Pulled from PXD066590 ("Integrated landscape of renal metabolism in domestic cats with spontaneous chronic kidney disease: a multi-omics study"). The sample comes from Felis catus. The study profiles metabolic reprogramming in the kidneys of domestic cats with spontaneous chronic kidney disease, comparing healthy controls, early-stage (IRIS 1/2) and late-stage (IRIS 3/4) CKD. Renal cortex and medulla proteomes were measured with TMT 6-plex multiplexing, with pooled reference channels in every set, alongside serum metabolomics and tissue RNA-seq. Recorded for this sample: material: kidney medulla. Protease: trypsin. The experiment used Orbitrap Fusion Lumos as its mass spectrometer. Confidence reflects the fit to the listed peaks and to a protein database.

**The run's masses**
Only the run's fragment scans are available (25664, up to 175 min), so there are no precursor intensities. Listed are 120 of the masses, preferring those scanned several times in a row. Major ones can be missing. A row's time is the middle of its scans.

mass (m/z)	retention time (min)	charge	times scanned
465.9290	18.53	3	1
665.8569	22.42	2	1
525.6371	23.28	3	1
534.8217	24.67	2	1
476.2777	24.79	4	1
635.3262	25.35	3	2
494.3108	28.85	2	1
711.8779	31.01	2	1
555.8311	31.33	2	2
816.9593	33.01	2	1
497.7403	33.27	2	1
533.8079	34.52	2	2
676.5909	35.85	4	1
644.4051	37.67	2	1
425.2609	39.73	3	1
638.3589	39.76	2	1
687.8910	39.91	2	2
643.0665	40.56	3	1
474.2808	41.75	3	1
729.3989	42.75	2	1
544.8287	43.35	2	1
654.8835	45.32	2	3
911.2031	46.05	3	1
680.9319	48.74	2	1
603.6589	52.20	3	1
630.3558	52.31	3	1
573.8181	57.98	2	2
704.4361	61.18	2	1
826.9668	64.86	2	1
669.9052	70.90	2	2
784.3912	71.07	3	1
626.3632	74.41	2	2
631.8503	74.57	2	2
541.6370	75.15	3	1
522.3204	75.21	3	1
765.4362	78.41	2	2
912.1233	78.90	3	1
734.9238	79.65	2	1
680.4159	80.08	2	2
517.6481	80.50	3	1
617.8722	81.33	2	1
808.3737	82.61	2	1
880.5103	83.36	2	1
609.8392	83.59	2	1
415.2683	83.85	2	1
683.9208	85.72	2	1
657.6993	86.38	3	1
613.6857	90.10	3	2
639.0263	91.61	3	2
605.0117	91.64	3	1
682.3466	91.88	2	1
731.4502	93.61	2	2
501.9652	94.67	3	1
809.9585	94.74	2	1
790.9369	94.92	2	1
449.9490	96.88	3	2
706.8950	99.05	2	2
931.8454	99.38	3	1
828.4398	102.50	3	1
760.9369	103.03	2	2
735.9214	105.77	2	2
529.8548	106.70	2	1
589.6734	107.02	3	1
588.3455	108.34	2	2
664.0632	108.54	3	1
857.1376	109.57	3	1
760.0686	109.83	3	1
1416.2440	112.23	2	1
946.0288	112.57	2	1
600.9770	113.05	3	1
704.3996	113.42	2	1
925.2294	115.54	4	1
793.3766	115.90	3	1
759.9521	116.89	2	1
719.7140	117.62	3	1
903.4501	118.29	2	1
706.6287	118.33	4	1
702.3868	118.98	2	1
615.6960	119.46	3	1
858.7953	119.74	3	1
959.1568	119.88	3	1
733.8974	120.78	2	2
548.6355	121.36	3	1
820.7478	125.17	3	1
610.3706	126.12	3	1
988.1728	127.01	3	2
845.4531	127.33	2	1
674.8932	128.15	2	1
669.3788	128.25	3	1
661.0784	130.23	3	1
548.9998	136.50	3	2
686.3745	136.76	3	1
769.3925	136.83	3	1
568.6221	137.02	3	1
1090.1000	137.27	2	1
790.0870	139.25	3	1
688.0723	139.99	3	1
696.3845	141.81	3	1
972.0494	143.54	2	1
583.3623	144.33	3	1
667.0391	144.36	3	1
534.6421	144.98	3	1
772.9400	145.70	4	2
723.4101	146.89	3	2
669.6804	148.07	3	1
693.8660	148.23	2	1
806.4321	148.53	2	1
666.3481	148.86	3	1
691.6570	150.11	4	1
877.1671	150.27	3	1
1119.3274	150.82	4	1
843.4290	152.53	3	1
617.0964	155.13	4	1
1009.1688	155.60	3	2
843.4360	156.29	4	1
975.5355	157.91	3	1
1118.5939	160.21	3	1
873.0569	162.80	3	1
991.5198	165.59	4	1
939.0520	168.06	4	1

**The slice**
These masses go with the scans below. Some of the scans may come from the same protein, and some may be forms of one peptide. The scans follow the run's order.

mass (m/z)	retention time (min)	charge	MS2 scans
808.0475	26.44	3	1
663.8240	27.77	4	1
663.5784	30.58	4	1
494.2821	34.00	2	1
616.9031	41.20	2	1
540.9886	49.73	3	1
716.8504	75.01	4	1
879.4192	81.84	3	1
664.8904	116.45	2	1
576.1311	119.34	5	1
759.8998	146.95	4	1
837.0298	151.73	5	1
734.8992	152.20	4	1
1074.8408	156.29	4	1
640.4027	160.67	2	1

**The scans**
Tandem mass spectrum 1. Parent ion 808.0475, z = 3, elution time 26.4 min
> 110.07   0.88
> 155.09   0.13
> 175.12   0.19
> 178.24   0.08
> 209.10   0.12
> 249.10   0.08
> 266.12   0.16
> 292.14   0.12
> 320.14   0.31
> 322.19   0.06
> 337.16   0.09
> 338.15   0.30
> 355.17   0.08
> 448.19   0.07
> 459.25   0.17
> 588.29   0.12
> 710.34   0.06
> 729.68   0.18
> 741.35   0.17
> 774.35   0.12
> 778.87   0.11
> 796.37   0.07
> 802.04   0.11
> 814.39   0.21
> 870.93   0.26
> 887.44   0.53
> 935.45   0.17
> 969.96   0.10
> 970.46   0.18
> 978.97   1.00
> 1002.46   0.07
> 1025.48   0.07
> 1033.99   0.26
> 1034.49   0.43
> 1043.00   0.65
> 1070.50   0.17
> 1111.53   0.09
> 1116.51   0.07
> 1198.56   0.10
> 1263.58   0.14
Peptide candidates:
#1 EAHQSEIAHRFNDLGEEHFR (confidence 0.99)
From: Albumin (ALB, P49064)
Fragment ions: 110.07 is imm(H), 175.12 is y1, 209.10 is internal-AH, 266.12 is internal-HQ, 320.14 is b3-H2O, 322.19 is y2, 337.16 is internal-AHQ, 338.15 is b3, 448.19 is b4-H2O, 459.25 is y3, 588.29 is y4, 710.34 is y11++, 741.35 is y18+++, 774.35 is y6, 778.87 is y12++, 802.04 is precursor-H2O+++, 814.39 is y13++, 870.93 is y14++, 887.44 is y7, 935.45 is y15++, 969.96 is y16-H2O++, 970.46 is y16-NH3++, 978.97 is y16++, 1002.46 is y8, 1033.99 is y17-H2O++, 1034.49 is y17-NH3++, 1043.00 is y17++, 1111.53 is y18++, 1116.51 is y9, 1263.58 is y10

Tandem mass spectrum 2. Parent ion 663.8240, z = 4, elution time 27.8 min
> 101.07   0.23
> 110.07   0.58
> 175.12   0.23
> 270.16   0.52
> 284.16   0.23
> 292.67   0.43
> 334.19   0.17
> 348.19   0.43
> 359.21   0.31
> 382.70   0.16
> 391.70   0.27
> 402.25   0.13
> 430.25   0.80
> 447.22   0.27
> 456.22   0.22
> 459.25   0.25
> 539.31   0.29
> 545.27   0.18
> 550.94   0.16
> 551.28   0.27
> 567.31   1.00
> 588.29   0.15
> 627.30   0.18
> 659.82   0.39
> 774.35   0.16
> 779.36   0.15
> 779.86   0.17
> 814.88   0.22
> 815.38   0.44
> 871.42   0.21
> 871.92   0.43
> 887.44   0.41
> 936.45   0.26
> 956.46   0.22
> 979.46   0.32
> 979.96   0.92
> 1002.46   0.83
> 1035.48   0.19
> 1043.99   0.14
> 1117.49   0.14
Against scan 1, this peptide measures about 230.15 Da heavier. Shared peaks include scan 1's y1, y3, y4, y6, y7 and y8.
Peptide candidates:
#1 [TMT6plex]-EAHQSEIAHRFN[Deamidated]DLGEEHFR (confidence 0.98)
From: Albumin (ALB, P49064)
Fragment ions: 101.07 is imm(Q), 110.07 is imm(H), 175.12 is y1, 284.16 is b3++, 348.19 is b4++, 359.21 is b1, 382.70 is b5-H2O++, 391.70 is b5++, 402.25 is a2, 430.25 is b2, 447.22 is b6-H2O++, 456.22 is b6++, 459.25 is y3, 539.31 is a3, 550.94 is b12+++, 551.28 is b12+++ isotope, 567.31 is b3, 588.29 is y4, 774.35 is y6, 779.36 is y12++, 779.86 is y12++ isotope, 814.88 is y13++, 871.42 is y14++, 871.92 is y14++ isotope, 887.44 is y7, 979.46 is y16++, 1002.46 is y8, 1117.49 is y9

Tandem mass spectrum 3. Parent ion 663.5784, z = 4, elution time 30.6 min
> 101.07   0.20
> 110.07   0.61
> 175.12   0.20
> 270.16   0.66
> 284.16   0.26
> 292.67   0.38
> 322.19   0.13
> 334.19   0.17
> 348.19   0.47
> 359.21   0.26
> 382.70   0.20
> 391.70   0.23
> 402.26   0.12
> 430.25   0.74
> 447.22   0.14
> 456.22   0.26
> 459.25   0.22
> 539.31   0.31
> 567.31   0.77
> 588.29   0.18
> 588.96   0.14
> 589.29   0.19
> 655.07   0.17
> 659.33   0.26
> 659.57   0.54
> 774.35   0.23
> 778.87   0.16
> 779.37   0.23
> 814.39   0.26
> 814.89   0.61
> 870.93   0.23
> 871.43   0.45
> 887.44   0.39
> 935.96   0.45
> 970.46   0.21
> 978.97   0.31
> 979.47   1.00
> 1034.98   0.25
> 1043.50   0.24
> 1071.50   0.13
Against scan 1, the neutral mass is about 229.16 Da heavier. The peaks in common include that scan's y3, y4, y6, y7, y12++, y13++, y14++ and y16++. Moved by the same mass: scan 1's b3 to 567.31.
Peptide candidates:
#1 [TMT6plex]-EAHQSEIAHRFNDLGEEHFR (confidence 0.99)
From: Albumin (ALB, P49064)
Fragment ions: 101.07 is imm(Q), 110.07 is imm(H), 175.12 is y1, 284.16 is b3++, 322.19 is y2, 348.19 is b4++, 359.21 is b1, 382.70 is b5-H2O++, 391.70 is b5++, 402.26 is a2, 430.25 is b2, 447.22 is b6-H2O++, 456.22 is b6++, 459.25 is y3, 539.31 is a3, 567.31 is b3, 588.29 is y4, 588.96 is b13+++, 589.29 is b13+++ isotope, 659.33 is precursor-NH3++++, 659.57 is precursor-NH3++++ isotope, 774.35 is y6, 778.87 is y12++, 779.37 is y12++ isotope, 814.39 is y13++, 870.93 is y14++, 871.43 is y14++ isotope, 887.44 is y7, 970.46 is y16-NH3++, 978.97 is y16++

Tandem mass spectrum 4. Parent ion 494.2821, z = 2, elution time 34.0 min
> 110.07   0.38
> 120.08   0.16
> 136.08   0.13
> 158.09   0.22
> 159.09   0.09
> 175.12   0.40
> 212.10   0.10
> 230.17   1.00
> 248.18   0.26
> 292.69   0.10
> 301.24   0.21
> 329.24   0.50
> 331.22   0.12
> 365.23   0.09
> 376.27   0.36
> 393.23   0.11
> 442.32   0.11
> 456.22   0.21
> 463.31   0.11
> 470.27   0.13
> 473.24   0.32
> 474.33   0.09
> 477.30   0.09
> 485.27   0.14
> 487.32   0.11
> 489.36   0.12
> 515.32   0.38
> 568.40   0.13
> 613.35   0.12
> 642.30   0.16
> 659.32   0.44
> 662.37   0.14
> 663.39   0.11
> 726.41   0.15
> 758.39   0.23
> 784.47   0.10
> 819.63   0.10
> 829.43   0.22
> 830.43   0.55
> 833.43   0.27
Peptide candidates:
#1 [TMT6plex]-VWPGGSR (confidence 0.90)
From: Adipogenesis associated Mth938 domain containing (AAMDC, A0ABI8AGI3)
Fragment ions: 158.09 is y1-NH3, 159.09 is imm(W), 175.12 is y1, 212.10 is internal-PGG, 230.17 is tag ion, 301.24 is a1, 329.24 is b1, 456.22 is y5-NH3, 473.24 is y5, 485.27 is precursor-H2O++, 487.32 is a2, 515.32 is b2, 642.30 is y6-NH3, 659.32 is y6, 726.41 is b5

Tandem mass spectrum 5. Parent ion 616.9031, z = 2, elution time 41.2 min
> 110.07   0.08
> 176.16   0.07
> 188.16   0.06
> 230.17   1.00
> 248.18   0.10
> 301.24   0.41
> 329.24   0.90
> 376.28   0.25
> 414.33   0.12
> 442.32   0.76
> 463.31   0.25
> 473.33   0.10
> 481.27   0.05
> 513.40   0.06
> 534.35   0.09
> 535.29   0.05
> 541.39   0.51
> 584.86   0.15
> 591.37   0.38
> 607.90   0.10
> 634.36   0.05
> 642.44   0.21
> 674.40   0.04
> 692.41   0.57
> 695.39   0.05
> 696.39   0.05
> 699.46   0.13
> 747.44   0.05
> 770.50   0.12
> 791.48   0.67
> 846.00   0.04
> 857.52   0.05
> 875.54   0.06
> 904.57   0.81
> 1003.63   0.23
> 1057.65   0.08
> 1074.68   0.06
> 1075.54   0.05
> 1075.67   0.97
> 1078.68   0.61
Peptide candidates:
#1 [TMT6plex]-VIVTGASK[TMT6plex] (confidence 0.99)
From: 11-beta-hydroxysteroid dehydrogenase 1 (HSD11B1, A0ABI7W8E6)
Fragment ions: 230.17 is tag ion, 301.24 is a1, 329.24 is b1, 376.28 is y1, 414.33 is a2, 442.32 is b2, 463.31 is y2, 513.40 is a3, 534.35 is y3, 541.39 is b3, 591.37 is y4, 607.90 is precursor-H2O++, 642.44 is b4, 674.40 is y5-H2O, 692.41 is y5, 699.46 is b5, 770.50 is b6, 791.48 is y6, 857.52 is b7, 904.57 is y7

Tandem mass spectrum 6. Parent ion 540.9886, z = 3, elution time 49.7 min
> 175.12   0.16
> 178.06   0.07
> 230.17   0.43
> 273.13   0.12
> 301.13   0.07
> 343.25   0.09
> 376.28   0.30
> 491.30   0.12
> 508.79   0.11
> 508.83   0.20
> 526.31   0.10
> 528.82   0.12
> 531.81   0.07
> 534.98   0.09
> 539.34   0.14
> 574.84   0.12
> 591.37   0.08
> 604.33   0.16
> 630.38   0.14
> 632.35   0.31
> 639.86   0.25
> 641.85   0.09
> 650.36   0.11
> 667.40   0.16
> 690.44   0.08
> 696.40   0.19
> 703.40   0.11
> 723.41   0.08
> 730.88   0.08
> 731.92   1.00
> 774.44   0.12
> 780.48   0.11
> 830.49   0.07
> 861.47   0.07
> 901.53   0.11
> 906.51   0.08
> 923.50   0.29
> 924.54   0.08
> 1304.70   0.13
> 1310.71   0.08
Peptide candidates:
#1 [TMT6plex]-LC[Carbamidomethyl]TVASLRDK[TMT6plex] (confidence 0.99)
From: Albumin (ALB, P49064)
Fragment ions: 230.17 is tag ion, 343.25 is b1, 376.28 is y1, 491.30 is y2, 534.98 is precursor-H2O+++, 604.33 is b3, 630.38 is y3-NH3, 639.86 is y9++, 703.40 is b4, 774.44 is b5, 830.49 is y5-NH3, 861.47 is b6, 901.53 is y6-NH3

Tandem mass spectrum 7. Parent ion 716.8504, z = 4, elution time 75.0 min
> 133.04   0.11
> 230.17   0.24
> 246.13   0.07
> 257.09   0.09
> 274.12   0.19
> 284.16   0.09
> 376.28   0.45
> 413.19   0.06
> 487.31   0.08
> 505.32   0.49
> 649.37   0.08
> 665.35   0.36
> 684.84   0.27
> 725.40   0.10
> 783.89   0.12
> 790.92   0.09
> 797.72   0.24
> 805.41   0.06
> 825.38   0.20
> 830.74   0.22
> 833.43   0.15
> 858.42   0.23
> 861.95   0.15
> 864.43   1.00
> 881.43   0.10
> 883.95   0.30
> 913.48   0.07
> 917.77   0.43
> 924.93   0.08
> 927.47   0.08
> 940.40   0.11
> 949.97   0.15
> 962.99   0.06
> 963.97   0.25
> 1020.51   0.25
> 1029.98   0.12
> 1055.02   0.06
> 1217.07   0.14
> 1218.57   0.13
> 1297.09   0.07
Peptide candidates:
#1 LC[Carbamidomethyl]TVASLRDK[TMT6plex]YGEMADC[Carbamidomethyl]C[Carbamidomethyl]EK[TMT6plex] (confidence 0.99)
From: Albumin (ALB, P49064)
Fragment ions: 133.04 is imm(C(cam)), 230.17 is tag ion, 246.13 is a2, 274.12 is b2, 376.28 is y1, 413.19 is y4++, 487.31 is y2-H2O, 505.32 is y2, 665.35 is y3, 797.72 is y16+++, 825.38 is y4, 830.74 is y17+++, 861.95 is b13++, 864.43 is y18+++, 917.77 is y19+++, 924.93 is y11++, 927.47 is b14++, 940.40 is y5, 962.99 is b15++, 1020.51 is b16++

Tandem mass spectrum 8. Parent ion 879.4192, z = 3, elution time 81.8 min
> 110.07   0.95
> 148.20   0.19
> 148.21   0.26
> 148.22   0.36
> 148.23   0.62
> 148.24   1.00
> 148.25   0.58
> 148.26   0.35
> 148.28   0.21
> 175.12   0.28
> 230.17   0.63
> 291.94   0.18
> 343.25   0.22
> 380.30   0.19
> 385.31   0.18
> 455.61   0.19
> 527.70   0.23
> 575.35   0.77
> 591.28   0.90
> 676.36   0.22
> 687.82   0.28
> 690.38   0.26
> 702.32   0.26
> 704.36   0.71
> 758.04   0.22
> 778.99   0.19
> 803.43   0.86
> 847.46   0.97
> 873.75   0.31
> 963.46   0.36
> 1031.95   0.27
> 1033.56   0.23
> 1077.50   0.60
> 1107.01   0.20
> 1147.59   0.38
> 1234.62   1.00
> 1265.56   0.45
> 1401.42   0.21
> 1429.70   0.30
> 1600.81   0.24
Peptide candidates:
#1 [TMT6plex]-NSC[Carbamidomethyl]IVC[Carbamidomethyl]NMGHSNTEIDVTSLR (confidence 0.99)
From: a variant or close relative of S-adenosyl-L-homocysteine hydrolase NAD binding domain-containing protein (AHCYL2, A0ABI7WU73)
Fragment ions: 110.07 is imm(H), 175.12 is y1, 230.17 is tag ion, 575.35 is y5, 591.28 is b3, 676.36 is a4, 690.38 is y6, 704.36 is b4, 803.43 is b5, 963.46 is b6, 1077.50 is b7, 1147.59 is y10, 1234.62 is y11, 1265.56 is b9

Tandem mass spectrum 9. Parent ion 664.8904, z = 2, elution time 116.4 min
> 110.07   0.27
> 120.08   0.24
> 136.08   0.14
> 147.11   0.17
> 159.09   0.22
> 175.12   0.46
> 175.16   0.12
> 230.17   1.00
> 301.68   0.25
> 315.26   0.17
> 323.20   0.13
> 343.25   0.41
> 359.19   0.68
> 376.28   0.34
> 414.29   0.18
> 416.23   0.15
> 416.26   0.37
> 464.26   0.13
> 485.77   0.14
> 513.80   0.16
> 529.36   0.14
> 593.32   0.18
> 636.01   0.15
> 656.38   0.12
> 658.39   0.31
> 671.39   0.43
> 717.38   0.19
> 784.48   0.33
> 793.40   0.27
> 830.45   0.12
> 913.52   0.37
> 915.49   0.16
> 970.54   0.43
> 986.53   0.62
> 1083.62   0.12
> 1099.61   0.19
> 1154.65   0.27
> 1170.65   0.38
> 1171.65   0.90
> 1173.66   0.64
Peptide candidates:
#1 [TMT6plex]-LAQELEGLAR (confidence 0.99)
From: Prominin 2 (PROM2, A0ABI7XZV1)
Fragment ions: 175.12 is y1, 230.17 is tag ion, 315.26 is a1, 343.25 is b1, 414.29 is b2, 416.26 is y4, 656.38 is precursor-NH3++, 658.39 is y6, 671.39 is b4, 784.48 is b5, 913.52 is b6, 915.49 is y8, 970.54 is b7, 986.53 is y9, 1083.62 is b8

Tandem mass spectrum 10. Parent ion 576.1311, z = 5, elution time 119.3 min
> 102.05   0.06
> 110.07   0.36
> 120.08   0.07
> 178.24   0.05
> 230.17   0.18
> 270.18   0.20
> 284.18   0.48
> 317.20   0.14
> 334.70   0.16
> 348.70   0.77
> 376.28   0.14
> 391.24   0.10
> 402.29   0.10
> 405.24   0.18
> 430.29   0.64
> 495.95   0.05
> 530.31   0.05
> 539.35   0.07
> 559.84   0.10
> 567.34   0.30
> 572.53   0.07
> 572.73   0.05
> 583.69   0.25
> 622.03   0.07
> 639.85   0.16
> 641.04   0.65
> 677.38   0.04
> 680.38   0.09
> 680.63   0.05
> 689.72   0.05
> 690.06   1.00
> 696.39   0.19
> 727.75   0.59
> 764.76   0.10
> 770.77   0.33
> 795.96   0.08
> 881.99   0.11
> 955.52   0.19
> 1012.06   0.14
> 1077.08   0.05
Peptide candidates:
#1 [TMT6plex]-SLHELFGDK[TMT6plex]LC[Carbamidomethyl]TVASLRDK[TMT6plex] (confidence 0.99)
From: a variant or close relative of Albumin (ALB, P49064)
Fragment ions: 102.05 is imm(E), 110.07 is imm(H), 120.08 is imm(F), 230.17 is tag ion, 284.18 is b3++, 317.20 is b1, 348.70 is b4++, 376.28 is y1, 402.29 is a2, 405.24 is b5++, 430.29 is b2, 495.95 is b9+++, 530.31 is internal-GDK[TMT6plex], 539.35 is a3, 559.84 is y8++, 567.34 is b3, 572.53 is precursor-H2O^5, 572.73 is precursor-NH3^5, 583.69 is y11+++, 622.03 is y12+++, 639.85 is y9++, 641.04 is y13+++, 677.38 is b14+++, 690.06 is y14+++, 696.39 is b4, 727.75 is y15+++, 770.77 is y16+++

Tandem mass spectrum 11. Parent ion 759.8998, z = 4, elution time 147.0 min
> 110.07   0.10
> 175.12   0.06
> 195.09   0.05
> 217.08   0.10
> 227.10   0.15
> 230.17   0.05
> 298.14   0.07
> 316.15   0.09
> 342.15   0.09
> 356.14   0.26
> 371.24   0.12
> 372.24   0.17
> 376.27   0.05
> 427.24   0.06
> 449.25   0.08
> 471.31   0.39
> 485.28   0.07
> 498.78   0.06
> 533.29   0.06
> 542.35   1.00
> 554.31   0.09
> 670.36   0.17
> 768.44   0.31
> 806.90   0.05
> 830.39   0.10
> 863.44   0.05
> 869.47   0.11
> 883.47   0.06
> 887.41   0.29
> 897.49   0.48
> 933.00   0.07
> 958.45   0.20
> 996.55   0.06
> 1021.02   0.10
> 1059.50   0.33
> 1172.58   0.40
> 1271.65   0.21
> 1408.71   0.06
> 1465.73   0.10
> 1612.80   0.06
Peptide candidates:
#1 [TMT6plex]-AAVAPEEVSEVIFGHVLTAGC[Carbamidomethyl]GQNPVR (confidence 0.99)
From: Acetyl-CoA acetyltransferase 2 (HMGCLL1, A0ABI7Z4M2)
Fragment ions: 110.07 is imm(H), 175.12 is y1, 195.09 is internal-GH, 217.08 is internal-SE, 227.10 is internal-PE, 230.17 is tag ion, 298.14 is internal-APE, 316.15 is internal-EVS, 342.15 is internal-FGH, 356.14 is internal-PEE, 371.24 is y3, 372.24 is b2, 471.31 is b3, 485.28 is y4, 542.35 is b4, 670.36 is y6, 768.44 is b6, 806.90 is y15++, 830.39 is y7, 863.44 is y16++, 883.47 is b15++, 887.41 is y8, 897.49 is b7, 933.00 is b16++, 958.45 is y9, 996.55 is b8, 1021.02 is y19++, 1059.50 is y10, 1172.58 is y11, 1271.65 is y12, 1408.71 is y13, 1465.73 is y14, 1612.80 is y15

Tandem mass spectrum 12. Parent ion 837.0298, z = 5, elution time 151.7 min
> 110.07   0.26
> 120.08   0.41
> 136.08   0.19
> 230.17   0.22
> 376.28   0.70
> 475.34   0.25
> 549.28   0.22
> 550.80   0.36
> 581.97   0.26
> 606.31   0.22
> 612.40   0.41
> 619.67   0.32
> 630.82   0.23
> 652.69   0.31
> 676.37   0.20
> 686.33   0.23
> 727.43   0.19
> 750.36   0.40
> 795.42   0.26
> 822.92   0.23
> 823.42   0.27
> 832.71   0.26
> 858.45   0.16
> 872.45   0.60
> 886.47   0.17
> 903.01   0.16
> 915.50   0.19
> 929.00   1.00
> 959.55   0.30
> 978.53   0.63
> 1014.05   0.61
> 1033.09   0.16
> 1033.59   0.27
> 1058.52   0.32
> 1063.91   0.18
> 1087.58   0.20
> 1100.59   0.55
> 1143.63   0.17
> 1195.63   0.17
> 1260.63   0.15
Peptide candidates:
#1 [TMT6plex]-FNDLGEEHFRGLVLVAFSQYLQQC[Carbamidomethyl]PFEDHVK[TMT6plex] (confidence 0.90)
From: Albumin (ALB, P49064)
Fragment ions: 110.07 is imm(H), 120.08 is imm(F), 136.08 is imm(Y), 230.17 is tag ion, 376.28 is y1, 475.34 is y2, 550.80 is y7++, 581.97 is b13+++, 606.31 is b3, 612.40 is y3, 619.67 is b14+++, 630.82 is y8++, 652.69 is b15+++, 676.37 is b16+++, 686.33 is y9-NH3++, 727.43 is y4, 750.36 is y10-NH3++, 822.92 is b12++, 823.42 is b12++ isotope, 872.45 is b13++, 929.00 is b14++, 978.53 is b15++, 1014.05 is b16++, 1087.58 is b17++, 1100.59 is y7, 1260.63 is y8

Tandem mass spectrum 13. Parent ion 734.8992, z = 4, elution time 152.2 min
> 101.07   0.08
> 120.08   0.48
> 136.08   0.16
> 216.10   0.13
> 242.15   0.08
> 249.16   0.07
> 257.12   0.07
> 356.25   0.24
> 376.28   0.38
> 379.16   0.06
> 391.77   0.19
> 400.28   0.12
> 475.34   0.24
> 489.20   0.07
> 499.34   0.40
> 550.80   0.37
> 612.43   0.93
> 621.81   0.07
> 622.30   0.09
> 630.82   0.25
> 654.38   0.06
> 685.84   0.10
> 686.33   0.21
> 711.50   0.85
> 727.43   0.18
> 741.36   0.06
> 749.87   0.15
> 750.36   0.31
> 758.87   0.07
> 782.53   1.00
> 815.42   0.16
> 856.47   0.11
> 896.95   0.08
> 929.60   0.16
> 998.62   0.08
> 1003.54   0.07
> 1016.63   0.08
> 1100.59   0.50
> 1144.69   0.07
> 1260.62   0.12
Relative to scan 12, the neutral mass is about 1244.54 Da lighter. Recurring here: that scan's y1, y2, y4, y7, y7++, y8 and y8++.
Peptide candidates:
#1 [TMT6plex]-GLVLVAFSQYLQQC[Carbamidomethyl]PFEDHVK[TMT6plex] (confidence 0.99)
From: Albumin (ALB, P49064)
Fragment ions: 101.07 is imm(Q), 120.08 is imm(F), 136.08 is imm(Y), 216.10 is internal-SQ, 242.15 is internal-LQ, 257.12 is internal-QQ, 376.28 is y1, 379.16 is internal-SQY, 400.28 is b2, 475.34 is y2, 489.20 is internal-PFED, 499.34 is b3, 550.80 is y7++, 612.43 is b4, 621.81 is y8-H2O++, 622.30 is y8-NH3++, 630.82 is y8++, 685.84 is y9-H2O++, 686.33 is y9-NH3++, 711.50 is b5, 727.43 is y4, 749.87 is y10-H2O++, 750.36 is y10-NH3++, 758.87 is y10++, 782.53 is b6, 815.42 is y11++, 856.47 is y5, 896.95 is y12++, 929.60 is b7, 998.62 is b8-H2O, 1003.54 is y6, 1016.63 is b8, 1100.59 is y7, 1144.69 is b9, 1260.62 is y8

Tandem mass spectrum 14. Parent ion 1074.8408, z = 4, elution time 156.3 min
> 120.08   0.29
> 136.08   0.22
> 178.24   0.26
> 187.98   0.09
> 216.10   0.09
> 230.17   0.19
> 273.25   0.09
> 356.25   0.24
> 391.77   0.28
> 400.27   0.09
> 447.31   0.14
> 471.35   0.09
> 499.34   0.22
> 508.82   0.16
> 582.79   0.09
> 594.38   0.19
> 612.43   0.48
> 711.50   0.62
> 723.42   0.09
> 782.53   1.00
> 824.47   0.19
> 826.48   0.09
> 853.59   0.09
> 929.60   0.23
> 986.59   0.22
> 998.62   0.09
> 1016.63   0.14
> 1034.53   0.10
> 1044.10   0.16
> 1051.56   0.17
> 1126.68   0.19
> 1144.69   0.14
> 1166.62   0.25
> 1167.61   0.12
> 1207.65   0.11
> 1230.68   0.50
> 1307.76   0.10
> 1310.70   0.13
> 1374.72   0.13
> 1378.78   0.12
Relative to scan 13, the neutral mass is about 1359.77 Da heavier. Recurring here: that scan's b2, b3, b4, b5, b6, b7, b8 and b9. Shifted by that mass, divided by the ion's charge: scan 13's y7++ to 1230.68 (y17++ here), y8++ to 1310.70 (y18++ here).
Peptide candidates:
#1 [TMT6plex]-GLVLVAFSQYLQQC[Carbamidomethyl]PFEDHVK[TMT6plex]LVNEVTEFAK[TMT6plex] (confidence 0.99)
From: Albumin (ALB, P49064)
Fragment ions: 120.08 is imm(F), 136.08 is imm(Y), 216.10 is internal-SQ, 230.17 is tag ion, 400.27 is b2, 447.31 is y2, 471.35 is a3, 499.34 is b3, 594.38 is y3, 612.43 is b4, 711.50 is b5, 723.42 is y4, 782.53 is b6, 824.47 is y5, 929.60 is b7, 986.59 is y13++, 998.62 is b8-H2O, 1016.63 is b8, 1044.10 is y14++, 1051.56 is y22+++, 1126.68 is b9-H2O, 1144.69 is b9, 1166.62 is y8, 1230.68 is y17++, 1307.76 is b10, 1310.70 is y18++, 1374.72 is y19++, 1378.78 is y10

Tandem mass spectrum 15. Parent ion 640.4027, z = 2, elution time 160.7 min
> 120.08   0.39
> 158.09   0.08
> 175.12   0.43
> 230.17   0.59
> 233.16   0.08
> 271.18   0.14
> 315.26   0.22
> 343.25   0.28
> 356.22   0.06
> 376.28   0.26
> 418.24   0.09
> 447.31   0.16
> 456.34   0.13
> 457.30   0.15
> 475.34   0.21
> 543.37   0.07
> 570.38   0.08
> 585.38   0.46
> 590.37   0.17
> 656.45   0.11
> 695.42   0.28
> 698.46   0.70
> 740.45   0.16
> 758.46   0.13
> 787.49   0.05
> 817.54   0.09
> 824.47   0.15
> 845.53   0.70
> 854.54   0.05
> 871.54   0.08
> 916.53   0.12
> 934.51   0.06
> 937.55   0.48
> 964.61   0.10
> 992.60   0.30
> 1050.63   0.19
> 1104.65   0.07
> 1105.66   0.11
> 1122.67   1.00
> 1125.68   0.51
Peptide candidates:
#1 [TMT6plex]-ILELFFLR (confidence 0.99)
From: 11-beta-hydroxysteroid dehydrogenase 1 (HSD11B1, A0ABI7W8E6)
Fragment ions: 120.08 is imm(F), 158.09 is y1-NH3, 175.12 is y1, 230.17 is tag ion, 271.18 is y2-NH3, 315.26 is a1, 343.25 is b1, 356.22 is internal-LEL, 418.24 is y3-NH3, 456.34 is b2, 585.38 is b3, 695.42 is y5, 698.46 is b4, 817.54 is a5, 824.47 is y6, 845.53 is b5, 937.55 is y7, 964.61 is a6, 992.60 is b6

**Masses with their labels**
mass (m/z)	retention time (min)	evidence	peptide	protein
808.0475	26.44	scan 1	EAHQSEIAHRFNDLGEEHFR	ALB
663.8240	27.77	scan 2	[TMT6plex]-EAHQSEIAHRFN[Deamidated]DLGEEHFR	ALB
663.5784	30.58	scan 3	[TMT6plex]-EAHQSEIAHRFNDLGEEHFR	ALB
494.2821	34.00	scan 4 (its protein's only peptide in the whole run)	[TMT6plex]-VWPGGSR	AAMDC (rests on one peptide)
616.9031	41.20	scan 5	[TMT6plex]-VIVTGASK[TMT6plex]	HSD11B1
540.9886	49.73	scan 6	[TMT6plex]-LC[Carbamidomethyl]TVASLRDK[TMT6plex]	ALB
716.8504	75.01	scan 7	LC[Carbamidomethyl]TVASLRDK[TMT6plex]YGEMADC[Carbamidomethyl]C[Carbamidomethyl]EK[TMT6plex]	ALB
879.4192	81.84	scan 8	[TMT6plex]-NSC[Carbamidomethyl]IVC[Carbamidomethyl]NMGHSNTEIDVTSLR	a variant or close relative of AHCYL2
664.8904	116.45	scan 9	[TMT6plex]-LAQELEGLAR	PROM2
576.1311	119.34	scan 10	[TMT6plex]-SLHELFGDK[TMT6plex]LC[Carbamidomethyl]TVASLRDK[TMT6plex]	a variant or close relative of ALB
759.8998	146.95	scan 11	[TMT6plex]-AAVAPEEVSEVIFGHVLTAGC[Carbamidomethyl]GQNPVR	HMGCLL1
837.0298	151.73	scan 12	[TMT6plex]-FNDLGEEHFRGLVLVAFSQYLQQC[Carbamidomethyl]PFEDHVK[TMT6plex]	ALB
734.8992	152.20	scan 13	[TMT6plex]-GLVLVAFSQYLQQC[Carbamidomethyl]PFEDHVK[TMT6plex]	ALB
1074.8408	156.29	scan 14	[TMT6plex]-GLVLVAFSQYLQQC[Carbamidomethyl]PFEDHVK[TMT6plex]LVNEVTEFAK[TMT6plex]	ALB
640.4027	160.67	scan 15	[TMT6plex]-ILELFFLR	HSD11B1

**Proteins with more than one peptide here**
- Scans 1, 2, 3, 6, 7, 10, 12, 13 and 14: 7 peptides of Albumin (ALB, P49064) or of its close relatives.
- Scans 5 and 15: 2 peptides of 11-beta-hydroxysteroid dehydrogenase 1 (HSD11B1, A0ABI7W8E6). These scans cover residues 37-44 and 275-282 of its 292 residues.